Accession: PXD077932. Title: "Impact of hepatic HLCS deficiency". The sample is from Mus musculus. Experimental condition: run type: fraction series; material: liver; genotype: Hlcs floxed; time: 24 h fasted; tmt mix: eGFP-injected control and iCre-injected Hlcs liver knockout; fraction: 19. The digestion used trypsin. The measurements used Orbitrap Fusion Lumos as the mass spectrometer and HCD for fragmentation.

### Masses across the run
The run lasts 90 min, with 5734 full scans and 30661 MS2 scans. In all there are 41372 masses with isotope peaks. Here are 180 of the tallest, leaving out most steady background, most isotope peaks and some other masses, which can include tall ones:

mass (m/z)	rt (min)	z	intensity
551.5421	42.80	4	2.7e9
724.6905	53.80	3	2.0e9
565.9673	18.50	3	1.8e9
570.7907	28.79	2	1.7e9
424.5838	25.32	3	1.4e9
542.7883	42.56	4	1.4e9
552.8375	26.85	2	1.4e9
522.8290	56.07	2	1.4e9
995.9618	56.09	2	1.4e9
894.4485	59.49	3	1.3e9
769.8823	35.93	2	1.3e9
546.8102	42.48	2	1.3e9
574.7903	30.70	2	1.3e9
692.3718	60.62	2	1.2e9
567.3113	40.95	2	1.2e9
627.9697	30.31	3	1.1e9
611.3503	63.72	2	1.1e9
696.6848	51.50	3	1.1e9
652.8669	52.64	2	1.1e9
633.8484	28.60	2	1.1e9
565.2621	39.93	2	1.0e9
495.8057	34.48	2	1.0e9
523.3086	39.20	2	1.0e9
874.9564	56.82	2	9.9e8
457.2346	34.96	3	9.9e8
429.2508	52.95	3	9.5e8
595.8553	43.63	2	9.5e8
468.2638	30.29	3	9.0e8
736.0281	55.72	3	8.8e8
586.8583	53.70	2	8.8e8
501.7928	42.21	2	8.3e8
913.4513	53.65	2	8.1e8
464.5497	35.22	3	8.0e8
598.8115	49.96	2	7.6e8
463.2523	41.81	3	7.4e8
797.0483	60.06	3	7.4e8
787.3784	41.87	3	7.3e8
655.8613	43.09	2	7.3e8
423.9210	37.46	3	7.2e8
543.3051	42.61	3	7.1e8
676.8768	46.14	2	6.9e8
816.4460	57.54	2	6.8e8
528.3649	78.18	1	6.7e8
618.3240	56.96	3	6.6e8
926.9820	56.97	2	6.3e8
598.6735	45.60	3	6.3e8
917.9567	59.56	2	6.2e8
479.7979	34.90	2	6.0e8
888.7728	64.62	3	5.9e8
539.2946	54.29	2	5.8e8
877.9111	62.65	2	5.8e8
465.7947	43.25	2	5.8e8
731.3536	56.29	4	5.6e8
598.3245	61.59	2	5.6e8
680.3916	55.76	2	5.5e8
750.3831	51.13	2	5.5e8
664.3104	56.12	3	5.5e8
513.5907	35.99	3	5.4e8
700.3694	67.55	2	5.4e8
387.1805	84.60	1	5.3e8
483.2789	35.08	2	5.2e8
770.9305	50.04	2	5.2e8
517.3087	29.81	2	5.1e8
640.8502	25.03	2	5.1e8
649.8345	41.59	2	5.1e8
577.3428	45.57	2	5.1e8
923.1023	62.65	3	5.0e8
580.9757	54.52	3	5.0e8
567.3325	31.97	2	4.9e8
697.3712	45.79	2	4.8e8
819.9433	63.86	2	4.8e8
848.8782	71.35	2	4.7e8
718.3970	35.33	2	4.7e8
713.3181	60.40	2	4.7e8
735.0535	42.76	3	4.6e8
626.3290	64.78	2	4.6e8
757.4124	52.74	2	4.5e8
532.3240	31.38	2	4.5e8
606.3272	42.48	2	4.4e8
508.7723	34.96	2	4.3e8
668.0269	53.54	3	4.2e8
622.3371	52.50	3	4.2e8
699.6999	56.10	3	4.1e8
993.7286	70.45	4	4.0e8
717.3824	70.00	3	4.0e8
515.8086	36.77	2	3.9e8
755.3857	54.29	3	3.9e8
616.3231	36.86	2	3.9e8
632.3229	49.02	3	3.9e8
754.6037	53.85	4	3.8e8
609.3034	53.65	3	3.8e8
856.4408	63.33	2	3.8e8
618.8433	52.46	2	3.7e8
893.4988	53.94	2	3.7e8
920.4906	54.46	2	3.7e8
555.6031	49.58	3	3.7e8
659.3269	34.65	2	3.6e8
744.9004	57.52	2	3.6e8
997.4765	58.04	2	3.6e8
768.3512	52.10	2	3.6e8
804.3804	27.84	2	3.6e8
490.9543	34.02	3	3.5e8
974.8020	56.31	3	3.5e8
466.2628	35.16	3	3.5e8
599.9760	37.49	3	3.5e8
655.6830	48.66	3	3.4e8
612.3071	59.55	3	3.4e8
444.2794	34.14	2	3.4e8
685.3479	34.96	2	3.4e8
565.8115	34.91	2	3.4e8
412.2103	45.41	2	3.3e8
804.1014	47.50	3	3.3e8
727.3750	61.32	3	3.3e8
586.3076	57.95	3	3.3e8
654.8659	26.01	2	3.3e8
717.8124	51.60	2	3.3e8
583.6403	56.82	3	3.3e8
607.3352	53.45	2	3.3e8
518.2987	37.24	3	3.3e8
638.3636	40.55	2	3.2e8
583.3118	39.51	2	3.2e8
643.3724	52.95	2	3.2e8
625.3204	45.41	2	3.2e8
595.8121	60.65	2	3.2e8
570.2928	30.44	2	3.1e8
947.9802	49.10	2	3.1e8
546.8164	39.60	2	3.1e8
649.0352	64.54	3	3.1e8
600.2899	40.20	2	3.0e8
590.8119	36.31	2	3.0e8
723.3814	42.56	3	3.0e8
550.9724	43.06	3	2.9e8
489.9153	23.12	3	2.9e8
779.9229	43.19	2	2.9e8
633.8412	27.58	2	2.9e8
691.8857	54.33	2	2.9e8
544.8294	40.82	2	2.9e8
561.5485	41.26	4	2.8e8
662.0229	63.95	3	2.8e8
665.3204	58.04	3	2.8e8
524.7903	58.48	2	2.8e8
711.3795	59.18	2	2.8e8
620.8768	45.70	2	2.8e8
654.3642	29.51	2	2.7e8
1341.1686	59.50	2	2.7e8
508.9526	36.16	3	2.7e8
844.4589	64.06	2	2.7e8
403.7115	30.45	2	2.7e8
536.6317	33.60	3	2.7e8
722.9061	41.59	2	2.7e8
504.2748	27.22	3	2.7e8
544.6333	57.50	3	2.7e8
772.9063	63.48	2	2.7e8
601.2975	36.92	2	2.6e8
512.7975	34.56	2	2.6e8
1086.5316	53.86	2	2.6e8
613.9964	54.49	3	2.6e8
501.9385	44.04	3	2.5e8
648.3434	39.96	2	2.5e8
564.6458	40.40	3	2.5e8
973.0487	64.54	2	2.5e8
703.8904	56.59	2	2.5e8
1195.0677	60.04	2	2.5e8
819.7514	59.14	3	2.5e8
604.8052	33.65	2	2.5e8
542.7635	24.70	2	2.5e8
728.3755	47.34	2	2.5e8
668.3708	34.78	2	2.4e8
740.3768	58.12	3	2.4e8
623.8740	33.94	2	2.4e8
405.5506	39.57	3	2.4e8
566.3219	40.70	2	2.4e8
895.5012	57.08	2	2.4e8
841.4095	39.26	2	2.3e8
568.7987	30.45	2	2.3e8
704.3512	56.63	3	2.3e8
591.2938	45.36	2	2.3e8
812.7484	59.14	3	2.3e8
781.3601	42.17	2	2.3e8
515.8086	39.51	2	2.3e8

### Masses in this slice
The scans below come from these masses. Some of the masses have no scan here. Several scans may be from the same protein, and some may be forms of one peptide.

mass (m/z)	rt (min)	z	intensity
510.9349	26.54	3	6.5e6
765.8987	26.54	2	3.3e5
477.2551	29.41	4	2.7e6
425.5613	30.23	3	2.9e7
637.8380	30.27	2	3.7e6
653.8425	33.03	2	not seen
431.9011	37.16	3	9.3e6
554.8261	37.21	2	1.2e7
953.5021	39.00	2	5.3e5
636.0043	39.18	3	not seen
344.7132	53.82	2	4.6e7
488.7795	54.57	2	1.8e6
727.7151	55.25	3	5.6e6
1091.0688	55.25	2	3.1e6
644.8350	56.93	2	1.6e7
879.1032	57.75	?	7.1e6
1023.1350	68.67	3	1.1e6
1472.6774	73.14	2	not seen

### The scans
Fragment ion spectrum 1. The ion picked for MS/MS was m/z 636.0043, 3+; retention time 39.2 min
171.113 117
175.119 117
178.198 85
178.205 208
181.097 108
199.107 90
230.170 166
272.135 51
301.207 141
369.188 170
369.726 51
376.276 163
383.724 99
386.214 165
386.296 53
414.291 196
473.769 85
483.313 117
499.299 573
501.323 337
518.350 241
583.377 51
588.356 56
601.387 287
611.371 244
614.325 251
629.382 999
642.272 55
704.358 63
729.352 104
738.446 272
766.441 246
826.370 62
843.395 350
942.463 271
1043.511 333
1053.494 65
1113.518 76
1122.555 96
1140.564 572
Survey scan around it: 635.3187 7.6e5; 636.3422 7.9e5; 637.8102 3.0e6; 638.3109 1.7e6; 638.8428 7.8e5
Peak identities:
171.113	int(PT-CO)
175.119	y1
181.097	int(PT-H2O)
199.107	int(PT)
230.170	cleaved tag
272.135	y2-NH3
301.207	b1
369.188	y3-NH3
383.724	b5^2+
386.214	y3
386.296	a2
414.291	b2
473.769	b7-H2O^2+
483.313	b3-H2O
499.299	y4
501.323	b3
601.387	a4
611.371	b4-H2O
614.325	y5
629.382	b4
642.272	int(PTVNDD)
704.358	b11^2+
729.352	y6
738.446	a5
766.441	b5
826.370	y7-NH3
843.395	y7
942.463	y8
1043.511	y9
1122.555	y10-H2O
1140.564	y10
Likeliest peptide: [TMT6plex]-ALSQHPTVNDDLPNR (0.99)
Protein: Flavin-containing monooxygenase 5 (Fmo5, P97872)

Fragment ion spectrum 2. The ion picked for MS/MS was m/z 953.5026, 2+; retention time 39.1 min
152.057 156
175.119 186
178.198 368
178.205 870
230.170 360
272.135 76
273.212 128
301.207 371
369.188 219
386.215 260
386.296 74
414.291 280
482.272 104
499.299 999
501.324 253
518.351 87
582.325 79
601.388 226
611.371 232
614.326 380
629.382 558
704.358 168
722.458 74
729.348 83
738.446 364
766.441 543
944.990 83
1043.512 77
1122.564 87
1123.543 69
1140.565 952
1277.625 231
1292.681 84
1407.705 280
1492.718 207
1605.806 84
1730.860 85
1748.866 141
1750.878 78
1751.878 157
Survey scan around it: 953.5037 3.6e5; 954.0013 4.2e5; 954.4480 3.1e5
Same neutral mass as scan 1, at another charge and at about the same time. The peaks in common include scan 1's b11^2+, y1, y3, y4, y5, y6, y9 and y10.
Peak identities:
175.119	y1
230.170	cleaved tag
272.135	y2-NH3
273.212	a1
301.207	b1
369.188	y3-NH3
386.215	y3
386.296	a2
414.291	b2
482.272	y4-NH3
499.299	y4
501.324	b3
601.388	a4
611.371	b4-H2O
614.326	y5
629.382	b4
704.358	b11^2+
729.348	y6
738.446	a5
766.441	b5
944.990	prec-NH3^2+
1043.512	y9
1122.564	y10-H2O
1123.543	y10-NH3
1140.565	y10
1277.625	y11
1292.681	b10
1407.705	b11
1492.718	y13
1605.806	y14
Likeliest peptide: [TMT6plex]-ALSQHPTVNDDLPNR (0.99)
Protein: Flavin-containing monooxygenase 5 (Fmo5, P97872)

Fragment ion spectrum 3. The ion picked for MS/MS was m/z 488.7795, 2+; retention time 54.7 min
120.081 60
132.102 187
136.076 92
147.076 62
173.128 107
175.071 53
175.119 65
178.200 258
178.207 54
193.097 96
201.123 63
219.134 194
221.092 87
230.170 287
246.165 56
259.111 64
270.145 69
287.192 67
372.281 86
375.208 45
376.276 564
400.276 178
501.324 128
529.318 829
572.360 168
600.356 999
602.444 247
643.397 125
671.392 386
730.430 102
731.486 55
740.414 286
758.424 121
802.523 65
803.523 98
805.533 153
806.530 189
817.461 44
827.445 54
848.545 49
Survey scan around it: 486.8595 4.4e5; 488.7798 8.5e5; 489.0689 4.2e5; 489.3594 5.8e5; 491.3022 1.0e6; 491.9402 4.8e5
Peak identities:
132.102	y1
147.076	int(SS-CO)
175.071	int(SS)
201.123	y2-H2O
219.134	y2
230.170	cleaved tag
287.192	b1
372.281	a2
400.276	b2
501.324	a3
529.318	b3
572.360	a4
600.356	b4
643.397	a5
671.392	b5
730.430	a6
740.414	b6-H2O
758.424	b6
827.445	b7-H2O
Likeliest peptide: [TMT6plex]-GLEAASSL (0.99)
Protein: Ribonuclease H2 subunit A (Rnaseh2a, Q9CWY8)

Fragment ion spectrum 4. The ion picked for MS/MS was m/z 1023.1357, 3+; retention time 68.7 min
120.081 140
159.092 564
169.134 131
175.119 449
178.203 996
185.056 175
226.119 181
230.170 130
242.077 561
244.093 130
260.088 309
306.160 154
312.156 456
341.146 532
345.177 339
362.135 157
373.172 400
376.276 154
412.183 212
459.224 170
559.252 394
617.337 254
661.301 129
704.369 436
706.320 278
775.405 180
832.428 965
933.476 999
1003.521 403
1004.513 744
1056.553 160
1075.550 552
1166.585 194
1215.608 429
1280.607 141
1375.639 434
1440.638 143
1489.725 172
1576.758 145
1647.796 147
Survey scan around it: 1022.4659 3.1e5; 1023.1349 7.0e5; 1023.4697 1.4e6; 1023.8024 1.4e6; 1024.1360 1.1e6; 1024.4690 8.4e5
Peak identities:
120.081	immonium F
159.092	immonium W
175.119	y1
185.056	b2-H2O
226.119	int(PGA)
242.077	b3-H2O
244.093	int(GAD)
260.088	b3
312.156	int(PVD)
341.146	int(DPGA)
345.177	a4
373.172	b4
412.183	int(PGADA)
459.224	int(FPVD)
559.252	b5
617.337	y6
704.369	y7
706.320	b6
775.405	y8
832.428	y9
933.476	y10
1004.513	y11
1075.550	y12
1215.608	y14-CH4SO
1375.639	y15-CH4SO
Likeliest peptide: DSGLWFPVDPGADASLC[Carbamidomethyl]GM[Oxidation]AATGASGTNAVR (0.70); alternatively DSGLWFPVDP[Oxidation]GADASLC[Carbamidomethyl]GMAATGASGTNAVR (0.15)
Protein: Probable D-lactate dehydrogenase, mitochondrial (Ldhd, Q7TNG8)

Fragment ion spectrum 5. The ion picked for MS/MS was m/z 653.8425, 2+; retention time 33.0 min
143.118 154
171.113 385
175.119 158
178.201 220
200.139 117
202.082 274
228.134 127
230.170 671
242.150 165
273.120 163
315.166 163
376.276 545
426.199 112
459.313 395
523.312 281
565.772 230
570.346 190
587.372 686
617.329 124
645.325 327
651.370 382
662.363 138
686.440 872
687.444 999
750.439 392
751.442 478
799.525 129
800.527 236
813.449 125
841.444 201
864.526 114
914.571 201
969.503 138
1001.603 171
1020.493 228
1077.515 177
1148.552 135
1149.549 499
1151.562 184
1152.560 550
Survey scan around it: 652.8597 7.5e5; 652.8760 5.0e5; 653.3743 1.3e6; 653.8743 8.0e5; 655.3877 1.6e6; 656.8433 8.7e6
Peak identities:
175.119	y1
230.170	cleaved tag
617.329	a4
645.325	b4
662.363	y5
813.449	a6
841.444	b6
969.503	b7
1020.493	y8
Likeliest peptide: [TMT6plex]-GPC[Carbamidomethyl]TPVQYR (0.80)
Protein: Flavin-containing monooxygenase 5 (Fmo5, P97872), if the peptide is right

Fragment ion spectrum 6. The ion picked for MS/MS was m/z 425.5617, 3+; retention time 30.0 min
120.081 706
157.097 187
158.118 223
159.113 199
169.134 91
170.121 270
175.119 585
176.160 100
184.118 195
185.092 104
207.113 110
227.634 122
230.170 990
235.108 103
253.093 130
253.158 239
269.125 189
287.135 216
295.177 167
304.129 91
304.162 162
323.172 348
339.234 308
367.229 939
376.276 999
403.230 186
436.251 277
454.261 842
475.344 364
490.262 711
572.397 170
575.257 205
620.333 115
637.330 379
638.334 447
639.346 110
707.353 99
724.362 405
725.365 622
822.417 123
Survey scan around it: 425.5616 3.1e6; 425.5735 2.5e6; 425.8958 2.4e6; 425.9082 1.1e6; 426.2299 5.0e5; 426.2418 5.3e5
Peak identities:
120.081	immonium F
157.097	int(SP-CO)
175.119	y1
184.118	b1^2+
185.092	int(SP)
207.113	int(SF-CO)
227.634	b2^2+
230.170	cleaved tag
235.108	int(SF)
287.135	y2-NH3
304.162	y2
339.234	a1
367.229	b1
403.230	y3
436.251	b2-H2O
454.261	b2
490.262	y4
620.333	b4-H2O
637.330	y5
724.362	y6
Likeliest peptide: [TMT6plex]-HSPSFSVER (0.99)
Protein: Peroxisomal acyl-coenzyme A oxidase 2 (Acox2, Q9QXD1)

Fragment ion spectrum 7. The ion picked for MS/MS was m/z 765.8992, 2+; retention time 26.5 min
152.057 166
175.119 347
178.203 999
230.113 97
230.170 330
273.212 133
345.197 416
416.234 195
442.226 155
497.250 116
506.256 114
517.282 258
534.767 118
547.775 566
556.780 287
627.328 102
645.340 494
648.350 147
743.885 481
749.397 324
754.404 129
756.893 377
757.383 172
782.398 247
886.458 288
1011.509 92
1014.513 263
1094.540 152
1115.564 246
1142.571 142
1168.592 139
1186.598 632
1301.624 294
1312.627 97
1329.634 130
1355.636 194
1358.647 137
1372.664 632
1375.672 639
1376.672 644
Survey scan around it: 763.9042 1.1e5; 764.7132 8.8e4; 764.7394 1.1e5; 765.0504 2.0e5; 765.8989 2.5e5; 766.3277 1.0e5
Peak identities:
175.119	y1
230.113	int(TQ)
230.170	cleaved tag
345.197	b1
416.234	b2
442.226	b6^2+
497.250	b7-H2O^2+
506.256	b7^2+
517.282	b3
547.775	b8-H2O^2+
556.780	b8^2+
627.328	b4-H2O
645.340	b4
648.350	y5
749.397	y6
754.404	a5
756.893	prec-H2O^2+
757.383	prec-NH3^2+
782.398	b5
886.458	y7
1011.509	b7
1014.513	y8
1094.540	b8-H2O
1115.564	y9
1168.592	y10-H2O
1186.598	y10
Likeliest peptide: [TMT6plex]-DATQHTQTLMR (0.99)
Protein: Peroxisomal acyl-coenzyme A oxidase 2 (Acox2, Q9QXD1)

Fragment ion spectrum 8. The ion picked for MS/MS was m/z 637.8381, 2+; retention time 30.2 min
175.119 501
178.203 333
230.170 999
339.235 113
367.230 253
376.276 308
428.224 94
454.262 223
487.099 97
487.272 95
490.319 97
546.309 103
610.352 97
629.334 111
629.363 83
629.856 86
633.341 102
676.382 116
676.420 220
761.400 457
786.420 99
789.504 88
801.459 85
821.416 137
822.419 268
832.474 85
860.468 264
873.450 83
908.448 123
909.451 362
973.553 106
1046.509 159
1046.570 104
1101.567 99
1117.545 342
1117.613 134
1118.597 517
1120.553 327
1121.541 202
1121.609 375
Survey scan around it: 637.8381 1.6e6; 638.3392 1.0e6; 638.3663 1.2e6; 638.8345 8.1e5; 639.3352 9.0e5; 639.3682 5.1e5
Same neutral mass as scan 6, at another charge and at about the same time. Recurring here: that scan's b1, b2 and y1.
Peak identities:
175.119	y1
230.170	cleaved tag
339.235	a1
367.230	b1
454.262	b2
821.416	y7
908.448	y8
Likeliest peptide: [TMT6plex]-HSPSFSVER (0.90)
Protein: Peroxisomal acyl-coenzyme A oxidase 2 (Acox2, Q9QXD1)
Likely co-fragmented peptide: [TMT6plex]-GSTASQVLQR (2+, m/z 638.36): b4 546.309, b5 633.341, b6 761.400, y7 801.459, b7 860.468, b8 973.553

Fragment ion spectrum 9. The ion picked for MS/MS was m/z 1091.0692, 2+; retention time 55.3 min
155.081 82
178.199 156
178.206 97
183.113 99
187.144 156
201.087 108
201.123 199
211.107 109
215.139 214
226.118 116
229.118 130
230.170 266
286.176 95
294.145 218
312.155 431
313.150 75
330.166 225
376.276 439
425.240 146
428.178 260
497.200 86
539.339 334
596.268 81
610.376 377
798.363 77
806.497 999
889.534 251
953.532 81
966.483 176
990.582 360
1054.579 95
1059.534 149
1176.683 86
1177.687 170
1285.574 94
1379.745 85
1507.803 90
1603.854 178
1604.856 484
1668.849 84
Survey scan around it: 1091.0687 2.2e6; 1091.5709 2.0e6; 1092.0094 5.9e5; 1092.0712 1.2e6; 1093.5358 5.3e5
Peak identities:
155.081	int(PG)
187.144	int(TL-CO)
201.123	a2
211.107	b2-H2O
215.139	int(TL)
226.118	int(APG)
229.118	b2
230.170	cleaved tag
286.176	int(TLA)
312.155	b3-H2O
313.150	int(PGAS)
330.166	b3
376.276	y1
425.240	b4-H2O
428.178	int(PGASD)
539.339	y2
610.376	y3
806.497	y5
889.534	y6-CH4SO
953.532	y6
990.582	y7-CH4SO
1054.579	y7
1176.683	y9-CH4SO
1603.854	y14-CH4SO
Likeliest peptide: EVTLAPGASDSVTM[Oxidation]PVAYK[TMT6plex] (0.90)
Protein: Protein-glutamine gamma-glutamyltransferase K (Tgm1, Q9JLF6)

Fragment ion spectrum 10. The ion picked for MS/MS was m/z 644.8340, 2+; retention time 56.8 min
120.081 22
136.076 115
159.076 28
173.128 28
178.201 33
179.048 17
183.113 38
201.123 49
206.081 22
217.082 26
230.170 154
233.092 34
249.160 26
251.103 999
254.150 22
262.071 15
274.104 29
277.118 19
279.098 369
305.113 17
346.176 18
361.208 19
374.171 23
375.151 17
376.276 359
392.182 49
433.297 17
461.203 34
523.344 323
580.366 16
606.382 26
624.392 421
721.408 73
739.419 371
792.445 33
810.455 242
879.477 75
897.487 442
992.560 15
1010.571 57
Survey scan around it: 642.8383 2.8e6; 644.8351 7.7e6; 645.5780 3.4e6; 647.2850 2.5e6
Peak identities:
120.081	immonium F
136.076	immonium Y
159.076	int(SA)
173.128	int(LS-CO)
183.113	int(LS-H2O)
201.123	int(LS)
217.082	int(DT)
230.170	cleaved tag
251.103	a2
274.104	int(SAD)
279.098	b2
361.208	y4-H2O^2+
374.171	b3-H2O
375.151	int(SADT)
376.276	y1
392.182	b3
461.203	b4-H2O
523.344	y2
606.382	y3-H2O
624.392	y3
721.408	y4-H2O
739.419	y4
792.445	y5-H2O
810.455	y5
879.477	y6-H2O
897.487	y6
992.560	y7-H2O
1010.571	y7
Likeliest peptide: DYLSADTFK[TMT6plex] (0.99)
Protein: Endoplasmic reticulum aminopeptidase 1 (Erap1, Q9EQH2)

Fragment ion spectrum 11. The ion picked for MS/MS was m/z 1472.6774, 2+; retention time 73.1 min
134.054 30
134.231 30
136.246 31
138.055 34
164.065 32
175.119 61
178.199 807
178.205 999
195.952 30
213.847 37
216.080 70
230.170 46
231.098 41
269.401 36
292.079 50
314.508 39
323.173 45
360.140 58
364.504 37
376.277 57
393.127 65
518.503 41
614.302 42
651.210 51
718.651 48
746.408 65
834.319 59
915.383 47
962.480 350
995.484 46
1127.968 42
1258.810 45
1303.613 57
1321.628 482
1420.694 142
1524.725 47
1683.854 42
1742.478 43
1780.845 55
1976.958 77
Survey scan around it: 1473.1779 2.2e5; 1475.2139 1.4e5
Peak identities:
175.119	y1
292.079	b2
360.140	int(TEE)
393.127	b3
651.210	b5
746.408	y6
962.480	y8
1303.613	y11-H2O
1321.628	y11
1420.694	y12
1780.845	y15
1976.958	y17
Likeliest peptide: C[Carbamidomethyl]MTEEIFGPVTC[Carbamidomethyl]VVPFDSEEEVITR (0.90)
Protein: 2-aminomuconic semialdehyde dehydrogenase (Aldh8a1, Q8BH00)

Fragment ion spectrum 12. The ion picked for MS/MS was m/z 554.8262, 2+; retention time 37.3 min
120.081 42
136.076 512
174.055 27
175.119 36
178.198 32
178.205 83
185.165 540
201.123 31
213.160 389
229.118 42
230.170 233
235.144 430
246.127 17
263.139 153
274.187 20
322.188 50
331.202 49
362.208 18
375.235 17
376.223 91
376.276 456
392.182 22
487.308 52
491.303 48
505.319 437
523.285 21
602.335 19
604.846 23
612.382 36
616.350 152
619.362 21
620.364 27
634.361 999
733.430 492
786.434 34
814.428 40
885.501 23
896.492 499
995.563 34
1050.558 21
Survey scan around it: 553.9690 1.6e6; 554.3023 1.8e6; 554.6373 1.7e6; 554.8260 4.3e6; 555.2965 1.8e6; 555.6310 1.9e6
Peak identities:
136.076	immonium Y
185.165	a2
201.123	int(VE-CO)
213.160	b2
229.118	int(VE)
230.170	cleaved tag
235.144	int(VY-CO)
263.139	int(VY)
362.208	int(VYV)
376.223	b3
376.276	y1
392.182	int(YVE)
487.308	y2-H2O
505.319	y2
616.350	y3-H2O
634.361	y3
733.430	y4
896.492	y5
995.563	y6
Likeliest peptide: IVYVEEK[TMT6plex] (0.99)
Protein: Protein-glutamine gamma-glutamyltransferase K (Tgm1, Q9JLF6)

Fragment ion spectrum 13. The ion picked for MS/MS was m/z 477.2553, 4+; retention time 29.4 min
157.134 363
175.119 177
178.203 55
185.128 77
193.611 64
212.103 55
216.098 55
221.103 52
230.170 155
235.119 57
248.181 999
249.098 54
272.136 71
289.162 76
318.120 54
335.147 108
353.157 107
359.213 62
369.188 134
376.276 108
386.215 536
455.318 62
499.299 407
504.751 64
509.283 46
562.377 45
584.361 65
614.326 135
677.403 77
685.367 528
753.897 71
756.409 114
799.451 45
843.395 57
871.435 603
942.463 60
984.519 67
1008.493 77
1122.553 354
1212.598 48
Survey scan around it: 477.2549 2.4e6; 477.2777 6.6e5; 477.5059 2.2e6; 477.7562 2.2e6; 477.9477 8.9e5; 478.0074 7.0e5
Same neutral mass as scan 1, at another charge, but 10 min earlier. Shared peaks include that scan's y1, y3, y4, y5, y7 and y8.
Peak identities:
175.119	y1
193.611	y3^2+
230.170	cleaved tag
272.136	y2-NH3
289.162	y2
335.147	int(SQH-H2O)
353.157	int(SQH)
369.188	y3-NH3
386.215	y3
499.299	y4
614.326	y5
843.395	y7
942.463	y8
1122.553	y10-H2O
Likeliest peptide: [TMT6plex]-ALSQHPTVNDDLPNR (0.99)
Protein: Flavin-containing monooxygenase 5 (Fmo5, P97872)

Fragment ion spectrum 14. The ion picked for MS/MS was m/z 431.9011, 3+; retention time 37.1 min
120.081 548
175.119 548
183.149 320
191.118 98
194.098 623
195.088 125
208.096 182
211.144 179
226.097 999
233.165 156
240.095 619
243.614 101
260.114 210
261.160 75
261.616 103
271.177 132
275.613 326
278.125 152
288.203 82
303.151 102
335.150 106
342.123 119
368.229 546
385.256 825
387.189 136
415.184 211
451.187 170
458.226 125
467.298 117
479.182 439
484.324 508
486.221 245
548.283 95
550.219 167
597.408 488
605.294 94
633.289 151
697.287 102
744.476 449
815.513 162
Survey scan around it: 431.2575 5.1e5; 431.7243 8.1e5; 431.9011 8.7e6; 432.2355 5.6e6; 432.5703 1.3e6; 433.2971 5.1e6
Peak identities:
120.081	immonium F
175.119	y1
183.149	int(PI-CO)
195.088	b2
211.144	int(PI)
233.165	int(FI-CO)
240.095	b4^2+
261.160	int(FI)
271.177	y2-NH3
275.613	b5^2+
278.125	b3-CH4SO
288.203	y2
342.123	b3
368.229	y3-NH3
385.256	y3
415.184	b4-CH4SO
451.187	a4
467.298	y4-NH3
479.182	b4
484.324	y4
486.221	b5-CH4SO
550.219	b5
597.408	y5
633.289	b6-CH4SO
697.287	b6
744.476	y6
815.513	y7
Likeliest peptide: HGM[Oxidation]HAFIVPIR (0.98)
Protein: Peroxisomal acyl-coenzyme A oxidase 2 (Acox2, Q9QXD1)

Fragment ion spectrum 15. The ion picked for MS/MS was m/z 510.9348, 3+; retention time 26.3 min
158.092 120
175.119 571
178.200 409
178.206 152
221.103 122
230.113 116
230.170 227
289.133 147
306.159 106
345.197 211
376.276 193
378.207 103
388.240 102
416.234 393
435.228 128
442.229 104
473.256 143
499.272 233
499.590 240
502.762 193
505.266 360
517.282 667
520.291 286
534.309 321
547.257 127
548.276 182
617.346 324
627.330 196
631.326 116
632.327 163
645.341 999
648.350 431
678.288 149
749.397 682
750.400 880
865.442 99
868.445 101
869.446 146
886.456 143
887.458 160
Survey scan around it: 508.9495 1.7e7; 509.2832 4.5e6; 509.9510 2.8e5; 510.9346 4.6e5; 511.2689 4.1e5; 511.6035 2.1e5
Same neutral mass as scan 7, in a different charge state and at about the same time. Shared peaks include that scan's b2, b3, b4, b6^2+, y1, y5, y6 and y7.
Peak identities:
158.092	y1-NH3
175.119	y1
230.113	int(TQ)
230.170	cleaved tag
289.133	y2-NH3
306.159	y2
345.197	b1
388.240	a2
416.234	b2
442.229	b6^2+
499.272	b3-H2O
517.282	b3
520.291	y4
617.346	a4
627.330	b4-H2O
631.326	y5-NH3
645.341	b4
648.350	y5
749.397	y6
865.442	b6-H2O
868.445	y7-H2O
886.456	y7
887.458	y7 M+1
Likeliest peptide: [TMT6plex]-DATQHTQTLMR (0.99)
Protein: Peroxisomal acyl-coenzyme A oxidase 2 (Acox2, Q9QXD1)

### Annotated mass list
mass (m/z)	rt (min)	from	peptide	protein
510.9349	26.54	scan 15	[TMT6plex]-DATQHTQTLMR	Acox2
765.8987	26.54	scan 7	[TMT6plex]-DATQHTQTLMR	Acox2
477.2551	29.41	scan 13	[TMT6plex]-ALSQHPTVNDDLPNR	Fmo5
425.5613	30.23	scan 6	[TMT6plex]-HSPSFSVER	Acox2
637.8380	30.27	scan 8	[TMT6plex]-HSPSFSVER	Acox2
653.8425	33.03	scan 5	[TMT6plex]-GPC[Carbamidomethyl]TPVQYR (uncertain)	Fmo5, if the peptide is right
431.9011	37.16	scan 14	HGM[Oxidation]HAFIVPIR	Acox2
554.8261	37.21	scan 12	IVYVEEK[TMT6plex]	Tgm1
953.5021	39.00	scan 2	[TMT6plex]-ALSQHPTVNDDLPNR	Fmo5
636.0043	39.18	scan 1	[TMT6plex]-ALSQHPTVNDDLPNR	Fmo5
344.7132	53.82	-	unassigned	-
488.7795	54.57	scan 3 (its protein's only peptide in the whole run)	[TMT6plex]-GLEAASSL	Rnaseh2a (rests on one peptide)
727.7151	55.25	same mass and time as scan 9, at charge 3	EVTLAPGASDSVTM[Oxidation]PVAYK[TMT6plex]	Tgm1
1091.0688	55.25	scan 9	EVTLAPGASDSVTM[Oxidation]PVAYK[TMT6plex]	Tgm1
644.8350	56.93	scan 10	DYLSADTFK[TMT6plex]	Erap1
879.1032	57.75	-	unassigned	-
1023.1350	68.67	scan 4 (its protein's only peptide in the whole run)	DSGLWFPVDPGADASLC[Carbamidomethyl]GM[Oxidation]AATGASGTNAVR (site uncertain)	Ldhd (rests on one peptide)
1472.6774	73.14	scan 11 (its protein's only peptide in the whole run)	C[Carbamidomethyl]MTEEIFGPVTC[Carbamidomethyl]VVPFDSEEEVITR	Aldh8a1 (rests on one peptide)

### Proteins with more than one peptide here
- Scans 6, 7, 8, 14 and 15: 3 peptides of Peroxisomal acyl-coenzyme A oxidase 2 (Acox2, Q9QXD1). These scans cover residues 27-35, 215-225 and 513-523 of its 681 residues.
- Scans 9 and 12: 2 peptides of Protein-glutamine gamma-glutamyltransferase K (Tgm1, Q9JLF6). These scans cover residues 514-520 and 634-652 of its 815 residues.